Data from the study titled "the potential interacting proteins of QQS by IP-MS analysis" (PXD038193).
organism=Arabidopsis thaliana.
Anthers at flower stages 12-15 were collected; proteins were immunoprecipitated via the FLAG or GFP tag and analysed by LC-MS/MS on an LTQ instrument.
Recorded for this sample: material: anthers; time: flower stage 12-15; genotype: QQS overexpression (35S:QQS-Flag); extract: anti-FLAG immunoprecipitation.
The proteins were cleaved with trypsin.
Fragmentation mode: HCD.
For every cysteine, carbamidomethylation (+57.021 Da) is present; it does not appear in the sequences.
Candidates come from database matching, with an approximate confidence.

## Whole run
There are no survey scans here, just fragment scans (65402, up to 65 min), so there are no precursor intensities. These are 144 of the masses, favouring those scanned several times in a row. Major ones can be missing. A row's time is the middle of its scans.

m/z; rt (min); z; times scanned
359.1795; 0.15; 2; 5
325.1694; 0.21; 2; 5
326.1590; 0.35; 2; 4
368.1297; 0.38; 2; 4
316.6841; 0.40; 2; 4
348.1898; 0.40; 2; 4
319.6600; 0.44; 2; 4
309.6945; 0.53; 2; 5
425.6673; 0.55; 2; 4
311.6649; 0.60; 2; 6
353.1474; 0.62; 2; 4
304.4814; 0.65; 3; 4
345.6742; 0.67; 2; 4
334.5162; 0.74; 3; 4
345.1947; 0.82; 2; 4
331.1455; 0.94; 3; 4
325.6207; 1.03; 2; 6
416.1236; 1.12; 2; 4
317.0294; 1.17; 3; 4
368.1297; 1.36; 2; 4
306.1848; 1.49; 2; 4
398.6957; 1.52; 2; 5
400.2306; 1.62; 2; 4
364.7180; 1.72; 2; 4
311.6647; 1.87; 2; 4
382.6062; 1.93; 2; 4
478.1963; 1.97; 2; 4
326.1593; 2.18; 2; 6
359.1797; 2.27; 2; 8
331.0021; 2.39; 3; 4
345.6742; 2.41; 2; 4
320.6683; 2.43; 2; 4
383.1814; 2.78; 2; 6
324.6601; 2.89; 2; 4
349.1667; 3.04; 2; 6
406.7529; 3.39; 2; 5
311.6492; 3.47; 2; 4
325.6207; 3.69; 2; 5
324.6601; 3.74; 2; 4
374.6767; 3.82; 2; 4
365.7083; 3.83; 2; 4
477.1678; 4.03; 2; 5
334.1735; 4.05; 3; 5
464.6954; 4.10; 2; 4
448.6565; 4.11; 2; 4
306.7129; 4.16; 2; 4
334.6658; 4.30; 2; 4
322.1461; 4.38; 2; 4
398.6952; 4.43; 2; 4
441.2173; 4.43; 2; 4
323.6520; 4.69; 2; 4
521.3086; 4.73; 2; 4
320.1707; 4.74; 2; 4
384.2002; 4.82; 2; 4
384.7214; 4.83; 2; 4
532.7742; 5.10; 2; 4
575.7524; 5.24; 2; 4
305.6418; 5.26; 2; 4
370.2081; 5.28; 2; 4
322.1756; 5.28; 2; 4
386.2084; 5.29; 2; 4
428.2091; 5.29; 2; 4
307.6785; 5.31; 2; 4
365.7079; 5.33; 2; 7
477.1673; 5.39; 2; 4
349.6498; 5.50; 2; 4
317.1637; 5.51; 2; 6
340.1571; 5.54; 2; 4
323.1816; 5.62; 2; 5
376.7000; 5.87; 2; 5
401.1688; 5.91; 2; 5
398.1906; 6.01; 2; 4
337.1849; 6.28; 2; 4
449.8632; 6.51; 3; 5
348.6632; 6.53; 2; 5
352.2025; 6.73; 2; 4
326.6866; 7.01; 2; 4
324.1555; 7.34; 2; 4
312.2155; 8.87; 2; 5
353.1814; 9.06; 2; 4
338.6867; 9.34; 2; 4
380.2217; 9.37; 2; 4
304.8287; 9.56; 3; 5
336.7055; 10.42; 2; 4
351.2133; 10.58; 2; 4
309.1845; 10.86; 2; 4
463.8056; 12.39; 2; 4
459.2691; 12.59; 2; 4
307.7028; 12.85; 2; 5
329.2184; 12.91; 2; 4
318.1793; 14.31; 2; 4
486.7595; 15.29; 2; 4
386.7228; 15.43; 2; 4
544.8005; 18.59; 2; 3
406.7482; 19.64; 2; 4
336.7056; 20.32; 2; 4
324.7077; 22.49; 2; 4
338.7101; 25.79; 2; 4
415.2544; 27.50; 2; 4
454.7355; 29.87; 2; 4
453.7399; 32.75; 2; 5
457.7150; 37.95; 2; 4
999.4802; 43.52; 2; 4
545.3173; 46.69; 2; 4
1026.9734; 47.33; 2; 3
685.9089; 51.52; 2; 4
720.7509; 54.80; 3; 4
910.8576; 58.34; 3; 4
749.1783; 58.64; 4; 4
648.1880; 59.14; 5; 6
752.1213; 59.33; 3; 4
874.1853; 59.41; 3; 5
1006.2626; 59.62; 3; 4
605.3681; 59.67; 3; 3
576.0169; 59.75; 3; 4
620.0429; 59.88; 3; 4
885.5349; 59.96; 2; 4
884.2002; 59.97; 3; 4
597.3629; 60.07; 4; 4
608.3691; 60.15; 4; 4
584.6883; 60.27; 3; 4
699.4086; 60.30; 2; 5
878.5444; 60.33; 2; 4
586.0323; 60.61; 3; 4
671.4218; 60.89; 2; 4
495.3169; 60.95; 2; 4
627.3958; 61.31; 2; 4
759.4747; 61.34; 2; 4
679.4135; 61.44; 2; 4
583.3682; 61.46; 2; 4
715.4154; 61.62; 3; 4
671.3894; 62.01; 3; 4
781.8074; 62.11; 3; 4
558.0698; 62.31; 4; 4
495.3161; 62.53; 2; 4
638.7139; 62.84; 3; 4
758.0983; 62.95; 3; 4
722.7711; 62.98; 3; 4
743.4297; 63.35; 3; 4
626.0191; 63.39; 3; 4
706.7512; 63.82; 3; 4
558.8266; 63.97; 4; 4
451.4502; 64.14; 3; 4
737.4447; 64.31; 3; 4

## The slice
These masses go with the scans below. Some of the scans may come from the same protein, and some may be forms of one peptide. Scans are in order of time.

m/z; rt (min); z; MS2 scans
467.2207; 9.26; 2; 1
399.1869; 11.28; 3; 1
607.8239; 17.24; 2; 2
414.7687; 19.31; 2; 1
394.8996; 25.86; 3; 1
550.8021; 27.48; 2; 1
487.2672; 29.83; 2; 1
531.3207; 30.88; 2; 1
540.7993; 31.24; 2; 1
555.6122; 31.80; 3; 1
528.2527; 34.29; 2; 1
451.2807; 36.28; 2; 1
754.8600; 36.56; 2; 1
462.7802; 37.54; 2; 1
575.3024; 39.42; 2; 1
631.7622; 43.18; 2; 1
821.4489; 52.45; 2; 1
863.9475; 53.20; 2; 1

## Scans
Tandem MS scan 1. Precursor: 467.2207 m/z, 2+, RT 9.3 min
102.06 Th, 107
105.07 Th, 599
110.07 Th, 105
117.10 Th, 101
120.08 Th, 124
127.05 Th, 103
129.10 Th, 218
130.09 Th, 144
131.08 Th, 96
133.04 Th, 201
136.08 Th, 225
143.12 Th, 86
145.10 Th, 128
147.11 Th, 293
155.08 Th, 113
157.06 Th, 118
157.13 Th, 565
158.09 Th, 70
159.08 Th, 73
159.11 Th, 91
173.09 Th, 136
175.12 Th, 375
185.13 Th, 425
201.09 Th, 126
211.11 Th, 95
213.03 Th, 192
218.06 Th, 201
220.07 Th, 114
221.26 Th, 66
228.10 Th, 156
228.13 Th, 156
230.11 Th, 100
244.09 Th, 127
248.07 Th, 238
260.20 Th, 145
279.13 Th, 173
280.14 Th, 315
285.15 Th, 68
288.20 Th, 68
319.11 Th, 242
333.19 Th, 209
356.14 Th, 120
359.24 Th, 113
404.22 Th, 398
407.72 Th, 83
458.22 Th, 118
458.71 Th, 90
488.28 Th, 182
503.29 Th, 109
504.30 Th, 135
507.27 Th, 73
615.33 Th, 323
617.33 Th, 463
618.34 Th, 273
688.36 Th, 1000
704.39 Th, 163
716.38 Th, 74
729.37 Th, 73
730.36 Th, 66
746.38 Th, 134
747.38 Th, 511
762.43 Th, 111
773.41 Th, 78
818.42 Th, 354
Best match: CGTPEELK
Estimated confidence: 0.99
From: 1,4-alpha-glucan-branching enzyme 2-2, chloroplastic/amyloplastic (SBE2.2, Q9LZS3)
Assignments:
615.33: y5
147.11: y1
319.11: b3
129.10: y1-H2O
218.06: b2
133.04: a1
260.20: y2
130.09: y1-NH3
458.22: precursor-H2O++
102.06: imm E
773.41: y7
716.38: y6

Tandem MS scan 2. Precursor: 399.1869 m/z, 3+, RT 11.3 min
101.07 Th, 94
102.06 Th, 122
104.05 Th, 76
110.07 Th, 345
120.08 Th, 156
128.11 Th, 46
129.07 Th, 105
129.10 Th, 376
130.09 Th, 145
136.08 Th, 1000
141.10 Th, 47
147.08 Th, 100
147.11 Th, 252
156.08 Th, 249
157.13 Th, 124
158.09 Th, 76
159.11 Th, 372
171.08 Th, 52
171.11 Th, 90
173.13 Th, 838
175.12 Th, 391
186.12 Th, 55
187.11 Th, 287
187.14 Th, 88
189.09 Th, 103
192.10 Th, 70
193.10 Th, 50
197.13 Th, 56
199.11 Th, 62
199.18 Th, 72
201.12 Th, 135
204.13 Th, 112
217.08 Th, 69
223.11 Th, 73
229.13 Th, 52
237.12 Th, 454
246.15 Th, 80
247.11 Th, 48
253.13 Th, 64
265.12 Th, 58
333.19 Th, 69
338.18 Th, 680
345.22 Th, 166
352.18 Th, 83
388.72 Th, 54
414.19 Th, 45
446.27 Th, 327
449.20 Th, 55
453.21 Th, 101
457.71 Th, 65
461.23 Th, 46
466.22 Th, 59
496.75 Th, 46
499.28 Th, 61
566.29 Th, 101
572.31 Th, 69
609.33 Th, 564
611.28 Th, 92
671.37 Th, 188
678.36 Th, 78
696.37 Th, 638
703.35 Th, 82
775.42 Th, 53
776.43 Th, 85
Best match: TYNNHLDYR
Estimated confidence: 0.99
From: 1,4-alpha-glucan-branching enzyme 2-2, chloroplastic/amyloplastic (SBE2.2, Q9LZS3)
Assignments:
136.08: imm Y
338.18: y2
237.12: a2
175.12: y1
110.07: imm H
453.21: y3
566.29: y4
352.18: y5++
703.35: y5
158.09: y1-NH3
457.71: y7-NH3++
466.22: y7++
265.12: b2
247.11: b2-H2O

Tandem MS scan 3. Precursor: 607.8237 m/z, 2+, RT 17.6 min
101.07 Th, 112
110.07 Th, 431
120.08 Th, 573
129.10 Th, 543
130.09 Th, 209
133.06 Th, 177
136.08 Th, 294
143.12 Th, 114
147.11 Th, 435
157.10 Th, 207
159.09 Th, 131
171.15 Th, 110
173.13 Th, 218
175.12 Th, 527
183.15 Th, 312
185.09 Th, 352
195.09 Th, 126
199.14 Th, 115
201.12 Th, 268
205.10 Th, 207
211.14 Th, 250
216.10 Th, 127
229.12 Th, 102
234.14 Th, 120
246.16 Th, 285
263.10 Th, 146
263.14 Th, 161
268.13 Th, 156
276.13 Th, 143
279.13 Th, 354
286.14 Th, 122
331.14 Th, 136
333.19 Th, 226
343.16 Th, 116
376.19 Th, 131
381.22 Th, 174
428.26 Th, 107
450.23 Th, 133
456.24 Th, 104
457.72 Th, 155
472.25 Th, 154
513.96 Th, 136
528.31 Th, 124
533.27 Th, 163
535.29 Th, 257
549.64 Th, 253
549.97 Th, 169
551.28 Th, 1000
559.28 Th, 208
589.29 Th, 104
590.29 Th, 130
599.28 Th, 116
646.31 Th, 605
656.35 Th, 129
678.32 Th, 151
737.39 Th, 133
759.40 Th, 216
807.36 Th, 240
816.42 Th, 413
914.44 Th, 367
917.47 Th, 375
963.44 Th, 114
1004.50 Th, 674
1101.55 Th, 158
Best match: IPSTGLSSPEAR
Estimated confidence: 0.99
From: Transducin family protein / WD-40 repeat family protein (At3g33530, F4JCM7)
Assignments:
551.28: y11++
1004.50: y10
646.31: y6
175.12: y1
816.42: y8
917.47: y9
183.15: a2
246.16: y2
211.14: b2
759.40: y7
559.28: y5
381.22: b4-H2O
1101.55: y11
268.13: internal-PST-H2O
472.25: y4
450.23: y9-H2O++
286.14: internal-PST
343.16: internal-PSTG

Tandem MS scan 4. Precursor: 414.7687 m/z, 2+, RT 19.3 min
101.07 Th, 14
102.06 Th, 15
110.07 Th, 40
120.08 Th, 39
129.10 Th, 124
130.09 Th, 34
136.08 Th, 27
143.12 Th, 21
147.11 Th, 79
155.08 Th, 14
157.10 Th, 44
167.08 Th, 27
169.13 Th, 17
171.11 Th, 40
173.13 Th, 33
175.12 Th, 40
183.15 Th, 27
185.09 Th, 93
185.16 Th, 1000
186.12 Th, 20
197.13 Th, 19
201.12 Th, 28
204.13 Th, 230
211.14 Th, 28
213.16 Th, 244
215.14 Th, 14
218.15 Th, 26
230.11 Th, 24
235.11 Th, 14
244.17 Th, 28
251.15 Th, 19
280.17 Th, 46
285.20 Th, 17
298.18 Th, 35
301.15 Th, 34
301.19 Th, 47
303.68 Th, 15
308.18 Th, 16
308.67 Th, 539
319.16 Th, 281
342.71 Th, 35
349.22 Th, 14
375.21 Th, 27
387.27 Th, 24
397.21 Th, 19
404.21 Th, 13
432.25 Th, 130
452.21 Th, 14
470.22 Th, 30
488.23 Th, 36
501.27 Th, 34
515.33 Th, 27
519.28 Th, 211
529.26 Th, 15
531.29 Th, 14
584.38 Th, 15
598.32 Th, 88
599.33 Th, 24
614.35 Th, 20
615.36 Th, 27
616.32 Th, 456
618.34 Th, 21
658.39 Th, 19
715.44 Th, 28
Best match: LVTQVLR
Estimated confidence: 0.50
From: UDP-glucosyl transferase 73B2 (UGT73B2, Q94C57) (or a close relative), if the peptide is right
Assignments:
185.16: a2
213.16: b2
175.12: y1
715.44: y6
515.33: y4
387.27: y3
101.07: imm Q
349.22: y6-H2O++

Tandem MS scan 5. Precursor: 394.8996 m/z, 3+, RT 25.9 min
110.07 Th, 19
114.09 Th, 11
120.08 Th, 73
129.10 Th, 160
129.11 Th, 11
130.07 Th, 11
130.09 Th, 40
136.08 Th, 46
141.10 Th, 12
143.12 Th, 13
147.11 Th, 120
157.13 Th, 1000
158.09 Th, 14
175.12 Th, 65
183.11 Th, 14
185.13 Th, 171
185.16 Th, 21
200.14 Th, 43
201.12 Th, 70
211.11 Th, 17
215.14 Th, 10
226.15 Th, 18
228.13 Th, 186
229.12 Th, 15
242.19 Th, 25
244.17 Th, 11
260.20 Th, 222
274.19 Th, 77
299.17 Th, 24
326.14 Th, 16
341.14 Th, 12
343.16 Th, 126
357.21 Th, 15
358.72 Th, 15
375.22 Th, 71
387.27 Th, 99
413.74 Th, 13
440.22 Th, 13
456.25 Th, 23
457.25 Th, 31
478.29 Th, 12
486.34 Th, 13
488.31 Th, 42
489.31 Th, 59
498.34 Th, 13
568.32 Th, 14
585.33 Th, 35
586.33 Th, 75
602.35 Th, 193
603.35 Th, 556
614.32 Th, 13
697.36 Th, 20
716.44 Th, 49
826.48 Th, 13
Best match: DLKPENVLVR
Estimated confidence: 0.80
Other contenders: IKDENPVLVR [0.05]
Another sequence also explains some of the peaks.
From: Serine/threonine-protein kinase RHS3 (RHS3, F4I4F2) (or a close relative), if the peptide is right
Assignments (first sequence):
387.27: y3
274.19: y2
201.12: a2
175.12: y1
211.11: b2-H2O
229.12: b2
357.21: b3
158.09: y1-NH3
486.34: y4
826.48: y7
413.74: y7++
129.11: imm R

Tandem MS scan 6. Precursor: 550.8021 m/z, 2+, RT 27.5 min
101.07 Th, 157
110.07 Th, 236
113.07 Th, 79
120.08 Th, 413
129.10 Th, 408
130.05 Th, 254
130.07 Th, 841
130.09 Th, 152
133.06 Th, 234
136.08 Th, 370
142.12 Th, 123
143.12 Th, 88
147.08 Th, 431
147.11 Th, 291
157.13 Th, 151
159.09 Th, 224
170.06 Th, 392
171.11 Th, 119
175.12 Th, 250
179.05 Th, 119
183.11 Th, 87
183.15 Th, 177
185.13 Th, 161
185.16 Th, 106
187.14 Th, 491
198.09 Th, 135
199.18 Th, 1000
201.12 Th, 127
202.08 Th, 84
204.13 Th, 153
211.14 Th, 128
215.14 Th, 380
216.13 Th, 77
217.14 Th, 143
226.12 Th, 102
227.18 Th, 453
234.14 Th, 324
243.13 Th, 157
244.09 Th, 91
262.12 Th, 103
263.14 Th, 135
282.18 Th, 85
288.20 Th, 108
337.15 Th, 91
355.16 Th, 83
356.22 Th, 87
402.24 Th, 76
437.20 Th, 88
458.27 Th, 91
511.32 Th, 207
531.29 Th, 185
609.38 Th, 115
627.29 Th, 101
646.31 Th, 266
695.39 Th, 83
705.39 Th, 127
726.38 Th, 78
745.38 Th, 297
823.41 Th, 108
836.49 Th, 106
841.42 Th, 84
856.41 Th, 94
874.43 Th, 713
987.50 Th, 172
Best match: LLEVDENLR
Estimated confidence: 0.99
From: Protein phosphatase 2C and cyclic nucleotide-binding/kinase domain-containing protein (At2g20050/At2g20040, Q9SL76)
Assignments:
199.18: a2
874.43: y7
227.18: b2
745.38: y6
646.31: y5
175.12: y1
531.29: y4
288.20: y2
856.41: y7-H2O
356.22: b3
402.24: y3

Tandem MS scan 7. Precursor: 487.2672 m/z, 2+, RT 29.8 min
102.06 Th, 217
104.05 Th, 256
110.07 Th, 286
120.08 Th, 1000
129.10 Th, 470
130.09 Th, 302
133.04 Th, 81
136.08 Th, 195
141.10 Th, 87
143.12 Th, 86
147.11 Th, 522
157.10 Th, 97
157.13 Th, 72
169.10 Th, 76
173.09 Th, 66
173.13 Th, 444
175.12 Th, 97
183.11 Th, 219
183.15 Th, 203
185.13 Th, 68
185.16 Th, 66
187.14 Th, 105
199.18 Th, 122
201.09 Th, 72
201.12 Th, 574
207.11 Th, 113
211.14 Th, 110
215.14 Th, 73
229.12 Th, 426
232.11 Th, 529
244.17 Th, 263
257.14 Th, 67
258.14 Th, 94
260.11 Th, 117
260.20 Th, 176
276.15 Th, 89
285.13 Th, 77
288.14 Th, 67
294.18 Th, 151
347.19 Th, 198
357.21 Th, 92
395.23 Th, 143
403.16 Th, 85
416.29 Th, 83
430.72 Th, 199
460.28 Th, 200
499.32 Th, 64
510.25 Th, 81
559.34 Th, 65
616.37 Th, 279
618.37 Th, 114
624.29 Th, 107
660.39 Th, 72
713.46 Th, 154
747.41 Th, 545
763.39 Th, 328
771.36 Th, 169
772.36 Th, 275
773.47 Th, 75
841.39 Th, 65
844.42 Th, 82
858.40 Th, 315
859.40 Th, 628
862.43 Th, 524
Best match: HFCVLGLK
Estimated confidence: 0.85
From: Transducin family protein / WD-40 repeat family protein (At3g33530, F4JCM7)
Assignments:
120.08: imm F
147.11: y1
129.10: y1-H2O
130.09: y1-NH3
110.07: imm H
260.20: y2
133.04: imm C(cam)
285.13: b2
257.14: a2
Apparently also in the isolation window: IDMGVLAEK (2+), giving b2 229.12, y2 276.15, y3 347.19, y4 460.28, y5 559.34, y6 616.37, y7 747.41, y8 862.43

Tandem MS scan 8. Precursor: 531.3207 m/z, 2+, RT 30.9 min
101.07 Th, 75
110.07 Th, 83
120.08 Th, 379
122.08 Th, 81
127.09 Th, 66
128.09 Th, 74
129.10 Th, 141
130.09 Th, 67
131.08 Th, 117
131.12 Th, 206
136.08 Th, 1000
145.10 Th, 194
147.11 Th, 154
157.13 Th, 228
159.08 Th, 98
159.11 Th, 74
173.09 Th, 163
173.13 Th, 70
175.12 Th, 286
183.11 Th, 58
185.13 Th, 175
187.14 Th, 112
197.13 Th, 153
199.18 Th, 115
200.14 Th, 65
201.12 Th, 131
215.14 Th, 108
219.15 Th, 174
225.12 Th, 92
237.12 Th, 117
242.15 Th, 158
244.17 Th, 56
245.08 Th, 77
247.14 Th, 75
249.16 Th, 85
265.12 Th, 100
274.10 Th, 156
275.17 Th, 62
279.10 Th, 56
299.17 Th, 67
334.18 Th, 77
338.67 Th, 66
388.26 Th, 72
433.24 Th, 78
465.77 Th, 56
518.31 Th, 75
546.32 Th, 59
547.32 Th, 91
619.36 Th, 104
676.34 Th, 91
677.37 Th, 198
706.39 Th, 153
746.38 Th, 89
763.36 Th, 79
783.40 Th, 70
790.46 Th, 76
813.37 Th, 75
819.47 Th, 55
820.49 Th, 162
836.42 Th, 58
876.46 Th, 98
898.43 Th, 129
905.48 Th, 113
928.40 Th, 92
Best match: LQGLYVIQK
Estimated confidence: 0.99
From: Protein phosphatase 2C and cyclic nucleotide-binding/kinase domain-containing protein (At2g20050/At2g20040, Q9SL76)
Assignments:
136.08: imm Y
820.49: y7
242.15: b2
147.11: y1
129.10: y1-H2O
225.12: b2-NH3
433.24: internal-GLYV
334.18: internal-GLY
101.07: imm Q
388.26: y3
299.17: b3
130.09: y1-NH3
275.17: y2
244.17: y4++

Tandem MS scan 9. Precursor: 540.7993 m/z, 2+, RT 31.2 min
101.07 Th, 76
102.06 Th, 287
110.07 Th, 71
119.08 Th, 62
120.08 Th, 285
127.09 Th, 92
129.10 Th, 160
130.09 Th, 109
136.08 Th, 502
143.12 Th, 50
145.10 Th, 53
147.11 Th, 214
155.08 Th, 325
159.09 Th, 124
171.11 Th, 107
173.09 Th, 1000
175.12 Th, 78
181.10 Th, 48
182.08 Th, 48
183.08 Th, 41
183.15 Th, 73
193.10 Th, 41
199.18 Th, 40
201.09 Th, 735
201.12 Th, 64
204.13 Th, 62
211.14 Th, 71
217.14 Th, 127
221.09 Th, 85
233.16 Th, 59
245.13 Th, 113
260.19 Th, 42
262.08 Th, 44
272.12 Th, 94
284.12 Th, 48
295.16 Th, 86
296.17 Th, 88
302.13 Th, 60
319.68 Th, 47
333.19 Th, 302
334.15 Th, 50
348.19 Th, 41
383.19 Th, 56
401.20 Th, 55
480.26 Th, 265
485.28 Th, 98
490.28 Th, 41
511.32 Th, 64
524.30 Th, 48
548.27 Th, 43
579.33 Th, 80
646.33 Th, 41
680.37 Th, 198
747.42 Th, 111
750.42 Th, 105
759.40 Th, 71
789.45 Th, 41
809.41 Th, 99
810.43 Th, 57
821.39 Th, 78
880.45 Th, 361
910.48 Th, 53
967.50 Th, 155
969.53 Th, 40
Best match: IGYGSITELK
Estimated confidence: 0.99
From: hypothetical protein (AT9943_LOCUS19608, A0A7G2F8W7)
Assignments:
136.08: imm Y
102.06: imm E
147.11: y1
129.10: y1-H2O
967.50: y9
747.42: y7
130.09: y1-NH3
171.11: b2
910.48: y8
143.12: a2
260.19: y2
490.28: y4

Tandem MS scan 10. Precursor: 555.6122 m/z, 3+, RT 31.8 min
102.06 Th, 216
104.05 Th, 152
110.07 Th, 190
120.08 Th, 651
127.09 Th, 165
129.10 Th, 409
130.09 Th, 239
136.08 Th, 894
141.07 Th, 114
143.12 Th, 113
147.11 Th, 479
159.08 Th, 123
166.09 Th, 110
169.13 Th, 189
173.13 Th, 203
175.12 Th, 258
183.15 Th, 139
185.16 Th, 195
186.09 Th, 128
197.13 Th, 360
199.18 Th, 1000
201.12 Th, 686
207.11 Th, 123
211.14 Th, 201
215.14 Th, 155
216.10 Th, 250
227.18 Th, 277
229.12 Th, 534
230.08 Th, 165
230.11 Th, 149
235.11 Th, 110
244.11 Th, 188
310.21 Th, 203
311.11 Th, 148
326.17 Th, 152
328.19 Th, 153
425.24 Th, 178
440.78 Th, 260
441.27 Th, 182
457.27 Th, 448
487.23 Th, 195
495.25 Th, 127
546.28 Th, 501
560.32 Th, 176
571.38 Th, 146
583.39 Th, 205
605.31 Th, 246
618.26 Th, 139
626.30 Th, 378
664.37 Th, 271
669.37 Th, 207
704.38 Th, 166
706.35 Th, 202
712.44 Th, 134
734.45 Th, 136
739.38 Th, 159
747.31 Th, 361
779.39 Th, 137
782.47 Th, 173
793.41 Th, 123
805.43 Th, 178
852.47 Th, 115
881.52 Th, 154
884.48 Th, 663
Best match: RNDTMELTVTDIEK
Estimated confidence: 0.90
From: ATP synthase subunit delta, chloroplastic (ATPD, Q9SSS9)
Assignments:
147.11: y1
129.10: y1-H2O
747.31: b6
605.31: y5
130.09: y1-NH3
102.06: imm E
487.23: b4
805.43: y7
704.38: y6
104.05: imm M
618.26: b5
Apparently also in the isolation window: QELIMNSFK (2+), giving y4 495.25, y5 626.30, y6 739.38, y7 852.47

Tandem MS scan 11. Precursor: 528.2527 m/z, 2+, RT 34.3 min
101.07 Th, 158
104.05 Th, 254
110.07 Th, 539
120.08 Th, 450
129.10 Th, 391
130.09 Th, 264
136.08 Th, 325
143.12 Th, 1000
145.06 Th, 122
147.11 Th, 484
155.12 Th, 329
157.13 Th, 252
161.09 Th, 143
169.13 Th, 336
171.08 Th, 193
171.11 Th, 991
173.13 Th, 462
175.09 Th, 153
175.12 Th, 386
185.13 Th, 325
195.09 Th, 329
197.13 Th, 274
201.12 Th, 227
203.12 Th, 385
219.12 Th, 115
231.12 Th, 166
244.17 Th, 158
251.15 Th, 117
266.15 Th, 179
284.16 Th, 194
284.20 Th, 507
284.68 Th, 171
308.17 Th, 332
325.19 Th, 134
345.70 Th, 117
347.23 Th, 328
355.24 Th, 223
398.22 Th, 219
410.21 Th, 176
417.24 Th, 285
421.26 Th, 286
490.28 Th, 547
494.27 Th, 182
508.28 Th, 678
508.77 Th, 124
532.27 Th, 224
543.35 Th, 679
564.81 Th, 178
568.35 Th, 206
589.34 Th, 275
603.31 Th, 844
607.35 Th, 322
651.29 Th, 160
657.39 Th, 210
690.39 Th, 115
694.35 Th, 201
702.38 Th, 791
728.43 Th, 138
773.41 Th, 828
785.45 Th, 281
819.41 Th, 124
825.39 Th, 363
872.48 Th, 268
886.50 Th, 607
Best match: VMMGDFISR
Estimated confidence: 0.90
From: UDP-glucosyl transferase 73B2 (UGT73B2, Q94C57)
Assignments:
120.08: imm F
175.12: y1
203.12: a2
825.39: y7
104.05: imm M
694.35: y6
231.12: b2

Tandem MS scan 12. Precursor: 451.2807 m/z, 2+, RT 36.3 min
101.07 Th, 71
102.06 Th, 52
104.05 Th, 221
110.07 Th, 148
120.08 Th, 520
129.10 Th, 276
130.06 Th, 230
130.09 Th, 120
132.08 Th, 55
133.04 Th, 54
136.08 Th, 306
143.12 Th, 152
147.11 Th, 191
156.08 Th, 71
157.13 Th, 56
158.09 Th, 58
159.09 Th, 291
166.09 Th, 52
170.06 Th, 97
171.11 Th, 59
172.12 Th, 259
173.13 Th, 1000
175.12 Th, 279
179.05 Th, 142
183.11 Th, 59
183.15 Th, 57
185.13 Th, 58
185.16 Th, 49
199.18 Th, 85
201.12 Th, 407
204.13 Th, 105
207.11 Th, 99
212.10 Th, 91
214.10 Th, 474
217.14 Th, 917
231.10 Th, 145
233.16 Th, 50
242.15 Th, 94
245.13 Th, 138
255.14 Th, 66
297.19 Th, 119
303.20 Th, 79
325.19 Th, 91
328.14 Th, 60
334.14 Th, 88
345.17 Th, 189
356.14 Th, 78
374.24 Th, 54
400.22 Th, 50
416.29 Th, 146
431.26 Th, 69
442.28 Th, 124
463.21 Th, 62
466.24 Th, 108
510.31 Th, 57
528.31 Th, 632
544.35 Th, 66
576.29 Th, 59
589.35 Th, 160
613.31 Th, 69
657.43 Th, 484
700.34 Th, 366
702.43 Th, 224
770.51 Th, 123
Best match: MILQLGVK
Estimated confidence: 0.90
From: Transducin family protein / WD-40 repeat family protein (At3g33530, F4JCM7)
Assignments:
217.14: a2
657.43: y6
129.10: y1-H2O
104.05: imm M
147.11: y1
416.29: y4
245.13: b2
442.28: precursor-H2O++
770.51: y7
130.09: y1-NH3
303.20: y3
101.07: imm Q

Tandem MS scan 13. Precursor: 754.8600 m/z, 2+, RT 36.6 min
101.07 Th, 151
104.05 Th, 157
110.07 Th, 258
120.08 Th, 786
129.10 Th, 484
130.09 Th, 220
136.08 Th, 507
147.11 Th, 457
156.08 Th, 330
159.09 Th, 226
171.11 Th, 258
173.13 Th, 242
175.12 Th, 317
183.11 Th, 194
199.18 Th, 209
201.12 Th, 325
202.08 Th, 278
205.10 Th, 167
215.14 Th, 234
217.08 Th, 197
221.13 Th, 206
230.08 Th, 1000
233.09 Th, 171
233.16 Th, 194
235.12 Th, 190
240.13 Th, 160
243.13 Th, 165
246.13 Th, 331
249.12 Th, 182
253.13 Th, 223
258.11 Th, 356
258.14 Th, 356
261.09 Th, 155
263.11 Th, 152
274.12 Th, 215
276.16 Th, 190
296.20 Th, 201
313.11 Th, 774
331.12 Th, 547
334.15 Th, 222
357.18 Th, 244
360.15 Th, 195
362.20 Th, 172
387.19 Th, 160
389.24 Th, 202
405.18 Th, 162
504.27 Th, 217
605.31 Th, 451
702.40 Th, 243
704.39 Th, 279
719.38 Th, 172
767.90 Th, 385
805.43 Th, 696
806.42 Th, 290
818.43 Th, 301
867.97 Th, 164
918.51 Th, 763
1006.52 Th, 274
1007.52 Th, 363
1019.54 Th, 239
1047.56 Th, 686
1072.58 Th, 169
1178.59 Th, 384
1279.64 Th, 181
Relative to scan 10, the neutral mass is about 156.11 Da lighter. Shared peaks include that scan's y1, y5, y6 and y7. Moved by the same mass: that scan's b4 to 331.12 (b3 here).
Best match: NDTMELTVTDIEK
Estimated confidence: 0.99
From: ATP synthase subunit delta, chloroplastic (ATPD, Q9SSS9)
Assignments:
230.08: b2
313.11: b3-H2O
918.51: y8
805.43: y7
1047.56: y9
331.12: b3
129.10: y1-H2O
147.11: y1
605.31: y5
1178.59: y10
258.14: y2-H2O
201.12: internal-TV
704.39: y6
202.08: a2
173.13: internal-TV-CO
215.14: internal-LT
130.09: y1-NH3
504.27: y4
389.24: y3
217.08: internal-DT
183.11: internal-TV-H2O
276.16: y2
1279.64: y11
233.09: internal-TM
205.10: internal-TM-CO
243.13: internal-EL
104.05: imm M
261.09: internal-ME

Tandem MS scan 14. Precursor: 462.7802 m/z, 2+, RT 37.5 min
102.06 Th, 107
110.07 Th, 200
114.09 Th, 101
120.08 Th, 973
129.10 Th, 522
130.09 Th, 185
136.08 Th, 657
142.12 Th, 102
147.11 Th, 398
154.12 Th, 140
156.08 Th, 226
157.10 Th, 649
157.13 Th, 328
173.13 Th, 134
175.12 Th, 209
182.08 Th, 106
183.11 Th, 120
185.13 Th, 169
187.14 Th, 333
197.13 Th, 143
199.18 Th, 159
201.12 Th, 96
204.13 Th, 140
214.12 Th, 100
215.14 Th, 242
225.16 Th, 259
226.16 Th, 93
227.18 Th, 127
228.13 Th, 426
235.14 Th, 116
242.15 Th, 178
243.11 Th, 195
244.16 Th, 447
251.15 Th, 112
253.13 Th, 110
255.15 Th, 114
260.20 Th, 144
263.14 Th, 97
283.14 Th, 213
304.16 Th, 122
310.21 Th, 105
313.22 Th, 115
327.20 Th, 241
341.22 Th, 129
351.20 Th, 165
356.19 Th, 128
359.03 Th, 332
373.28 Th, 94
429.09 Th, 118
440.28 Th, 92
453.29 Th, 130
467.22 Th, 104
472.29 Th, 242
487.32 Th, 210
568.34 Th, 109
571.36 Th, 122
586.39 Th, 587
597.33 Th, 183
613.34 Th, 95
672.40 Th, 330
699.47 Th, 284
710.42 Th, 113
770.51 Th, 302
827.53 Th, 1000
Best match: LTILQLSH
Estimated confidence: 0.80
From: Protein phosphatase 2C and cyclic nucleotide-binding/kinase domain-containing protein (At2g20050/At2g20040, Q9SL76), if the peptide is right
Assignments:
187.14: a2
215.14: b2
156.08: y1
110.07: imm H
243.11: y2
597.33: y5
197.13: b2-H2O
356.19: y3
710.42: y6
310.21: b3-H2O
467.22: y4-NH3

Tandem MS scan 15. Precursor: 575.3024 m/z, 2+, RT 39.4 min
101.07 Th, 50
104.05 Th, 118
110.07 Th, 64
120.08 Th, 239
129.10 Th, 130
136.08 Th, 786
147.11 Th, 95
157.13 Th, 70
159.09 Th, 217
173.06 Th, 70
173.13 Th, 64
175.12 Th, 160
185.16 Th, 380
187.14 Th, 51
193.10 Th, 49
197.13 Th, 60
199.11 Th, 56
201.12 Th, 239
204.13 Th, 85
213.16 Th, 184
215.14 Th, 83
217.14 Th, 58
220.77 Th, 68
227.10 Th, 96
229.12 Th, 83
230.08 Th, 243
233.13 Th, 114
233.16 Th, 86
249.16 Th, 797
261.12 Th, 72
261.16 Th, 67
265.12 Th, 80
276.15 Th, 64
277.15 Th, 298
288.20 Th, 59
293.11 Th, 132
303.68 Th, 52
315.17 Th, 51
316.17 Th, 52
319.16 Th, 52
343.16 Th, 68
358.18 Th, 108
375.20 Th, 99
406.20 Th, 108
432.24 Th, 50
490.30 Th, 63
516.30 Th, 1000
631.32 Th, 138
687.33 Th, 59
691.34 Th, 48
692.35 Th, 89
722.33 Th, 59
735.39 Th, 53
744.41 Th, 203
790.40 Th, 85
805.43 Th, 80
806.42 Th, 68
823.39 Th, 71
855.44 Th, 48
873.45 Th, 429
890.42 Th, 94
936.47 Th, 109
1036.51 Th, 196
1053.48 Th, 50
Best match: IYEIDPMLR
Estimated confidence: 0.99
From: 1,4-alpha-glucan-branching enzyme 2-2, chloroplastic/amyloplastic (SBE2.2, Q9LZS3)
Assignments:
516.30: y4
249.16: a2
136.08: imm Y
873.45: y7
277.15: b2
201.12: internal-ID-CO
744.41: y6
1036.51: y8
175.12: y1
631.32: y5
293.11: internal-YE
104.05: imm M
406.20: b3
229.12: internal-ID
265.12: internal-YE-CO
288.20: y2
316.17: y5++
855.44: y7-H2O
Apparently also in the isolation window: DGGLLMQLDGK (2+), giving y1 147.11, b2 173.06, y2 204.13, b3 230.08, y3 319.16, b4 343.16, y4 432.24, y6 691.34

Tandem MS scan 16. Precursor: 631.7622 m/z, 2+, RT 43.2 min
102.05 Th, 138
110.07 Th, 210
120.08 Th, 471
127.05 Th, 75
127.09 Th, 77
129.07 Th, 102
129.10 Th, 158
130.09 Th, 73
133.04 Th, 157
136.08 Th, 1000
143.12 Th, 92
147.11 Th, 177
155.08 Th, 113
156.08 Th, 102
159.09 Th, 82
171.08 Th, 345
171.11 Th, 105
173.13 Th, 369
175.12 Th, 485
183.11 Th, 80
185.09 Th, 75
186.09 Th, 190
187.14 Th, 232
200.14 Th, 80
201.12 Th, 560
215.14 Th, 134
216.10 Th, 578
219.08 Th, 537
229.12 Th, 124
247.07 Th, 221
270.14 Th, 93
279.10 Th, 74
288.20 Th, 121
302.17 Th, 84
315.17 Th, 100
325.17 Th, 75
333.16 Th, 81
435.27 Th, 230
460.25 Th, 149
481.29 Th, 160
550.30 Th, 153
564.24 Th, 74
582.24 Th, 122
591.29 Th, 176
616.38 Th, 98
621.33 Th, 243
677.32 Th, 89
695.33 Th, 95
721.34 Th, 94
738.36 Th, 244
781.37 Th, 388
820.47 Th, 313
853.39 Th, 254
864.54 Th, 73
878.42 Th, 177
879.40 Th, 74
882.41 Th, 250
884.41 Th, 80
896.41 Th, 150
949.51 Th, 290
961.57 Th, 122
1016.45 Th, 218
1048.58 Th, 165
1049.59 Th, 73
Best match: DMYDFMAVDR
Estimated confidence: 0.99
From: 1,4-alpha-glucan-branching enzyme 2-2, chloroplastic/amyloplastic (SBE2.2, Q9LZS3) (or a close relative)
Assignments:
136.08: imm Y
219.08: a2
175.12: y1
120.08: imm F
853.39: y7
738.36: y6
247.07: b2
1016.45: y8
591.29: y5
460.25: y4
721.34: y6-NH3

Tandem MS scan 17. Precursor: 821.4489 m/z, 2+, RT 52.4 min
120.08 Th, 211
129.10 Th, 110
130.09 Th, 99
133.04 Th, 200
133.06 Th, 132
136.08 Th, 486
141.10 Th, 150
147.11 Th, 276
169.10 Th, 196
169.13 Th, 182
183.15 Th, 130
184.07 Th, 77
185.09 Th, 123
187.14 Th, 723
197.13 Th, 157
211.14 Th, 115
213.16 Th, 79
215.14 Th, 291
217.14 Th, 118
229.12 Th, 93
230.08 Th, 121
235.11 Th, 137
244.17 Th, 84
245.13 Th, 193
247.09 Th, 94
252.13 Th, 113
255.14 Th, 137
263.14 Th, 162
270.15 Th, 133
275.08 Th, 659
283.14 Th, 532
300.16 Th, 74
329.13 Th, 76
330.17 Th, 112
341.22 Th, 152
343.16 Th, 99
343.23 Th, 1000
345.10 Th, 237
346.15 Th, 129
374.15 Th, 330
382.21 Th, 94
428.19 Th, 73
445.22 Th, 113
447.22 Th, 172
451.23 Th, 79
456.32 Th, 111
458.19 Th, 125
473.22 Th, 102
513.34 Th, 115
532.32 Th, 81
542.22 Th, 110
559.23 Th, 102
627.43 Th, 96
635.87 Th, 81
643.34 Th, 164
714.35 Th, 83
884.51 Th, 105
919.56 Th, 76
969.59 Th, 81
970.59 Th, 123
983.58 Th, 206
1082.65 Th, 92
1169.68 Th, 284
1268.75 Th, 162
Best match: GGCVVSVVEELGIPVK
Estimated confidence: 0.99
From: Cell division protein FtsY homolog, chloroplastic (CPFTSY, O80842)
Assignments:
343.23: y3
275.08: b3
374.15: b4
1169.68: y11
147.11: y1
983.58: y9
133.04: imm C(cam)
1268.75: y12
346.15: a4
513.34: y5
445.22: a5
456.32: y4
129.10: y1-H2O
884.51: y8
473.22: b5
130.09: y1-NH3
247.09: a3
1082.65: y10
300.16: internal-ELG

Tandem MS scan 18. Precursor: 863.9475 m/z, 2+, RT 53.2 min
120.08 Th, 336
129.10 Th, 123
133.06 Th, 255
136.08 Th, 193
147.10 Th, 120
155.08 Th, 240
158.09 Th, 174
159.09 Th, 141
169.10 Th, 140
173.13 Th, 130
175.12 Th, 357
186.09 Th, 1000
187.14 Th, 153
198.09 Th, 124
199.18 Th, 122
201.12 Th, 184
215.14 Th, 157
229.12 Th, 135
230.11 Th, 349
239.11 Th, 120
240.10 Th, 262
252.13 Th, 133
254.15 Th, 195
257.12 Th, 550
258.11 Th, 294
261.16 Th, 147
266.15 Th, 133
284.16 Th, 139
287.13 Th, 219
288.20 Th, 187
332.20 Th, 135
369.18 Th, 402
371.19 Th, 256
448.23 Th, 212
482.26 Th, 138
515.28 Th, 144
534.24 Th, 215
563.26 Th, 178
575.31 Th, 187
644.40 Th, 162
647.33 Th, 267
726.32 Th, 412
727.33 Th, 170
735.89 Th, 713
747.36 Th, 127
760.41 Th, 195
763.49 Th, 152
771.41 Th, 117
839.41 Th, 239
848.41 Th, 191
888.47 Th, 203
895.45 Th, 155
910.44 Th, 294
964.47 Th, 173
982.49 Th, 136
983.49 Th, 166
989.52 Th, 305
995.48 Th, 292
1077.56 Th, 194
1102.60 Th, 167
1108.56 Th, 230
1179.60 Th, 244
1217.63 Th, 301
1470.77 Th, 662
Best match: no confident match

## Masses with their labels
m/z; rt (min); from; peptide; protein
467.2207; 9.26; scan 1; CGTPEELK; SBE2.2
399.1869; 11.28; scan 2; TYNNHLDYR; SBE2.2
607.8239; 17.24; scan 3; IPSTGLSSPEAR; Transducin family protein / WD-40 repeat family protein (F4JCM7)
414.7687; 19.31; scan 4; LVTQVLR (uncertain); UGT73B2 (or a close relative), if the peptide is right
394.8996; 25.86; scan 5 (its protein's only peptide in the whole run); DLKPENVLVR (uncertain); RHS3 (or a close relative), if the peptide is right (rests on one peptide)
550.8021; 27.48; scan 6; LLEVDENLR; At2g20050/At2g20040
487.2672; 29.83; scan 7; HFCVLGLK; Transducin family protein / WD-40 repeat family protein (F4JCM7)
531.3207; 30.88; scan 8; LQGLYVIQK; At2g20050/At2g20040
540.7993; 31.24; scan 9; IGYGSITELK; hypothetical protein (A0A7G2F8W7)
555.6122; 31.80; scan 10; RNDTMELTVTDIEK; ATPD
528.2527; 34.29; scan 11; VMMGDFISR; UGT73B2
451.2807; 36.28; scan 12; MILQLGVK; Transducin family protein / WD-40 repeat family protein (F4JCM7)
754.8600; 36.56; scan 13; NDTMELTVTDIEK; ATPD
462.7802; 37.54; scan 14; LTILQLSH (uncertain); At2g20050/At2g20040, if the peptide is right
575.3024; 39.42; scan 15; IYEIDPMLR; SBE2.2
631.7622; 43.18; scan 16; DMYDFMAVDR; SBE2.2 (or a close relative)
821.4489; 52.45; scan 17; GGCVVSVVEELGIPVK; CPFTSY
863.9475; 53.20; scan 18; unlabelled; -

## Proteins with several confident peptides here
- Scans 1, 2, 15 and 16: 4 peptides of 1,4-alpha-glucan-branching enzyme 2-2, chloroplastic/amyloplastic (SBE2.2, Q9LZS3). These scans cover residues 125-142, 357-364 and 591-600 of its 805 residues. 1 of the peptides could also come from a close relative.
- Scans 3, 7 and 12: 3 peptides of Transducin family protein / WD-40 repeat family protein (At3g33530, F4JCM7). These scans cover residues 186-193, 951-958 and 1095-1106 of its 1376 residues.
- Scans 6 and 8: 2 peptides of Protein phosphatase 2C and cyclic nucleotide-binding/kinase domain-containing protein (At2g20050/At2g20040, Q9SL76). These scans cover residues 651-659 and 1014-1022 of its 1094 residues. Scan 14 may belong here too.
- Scans 10 and 13: 2 peptides of ATP synthase subunit delta, chloroplastic (ATPD, Q9SSS9). These scans cover residues 65-78 of its 234 residues.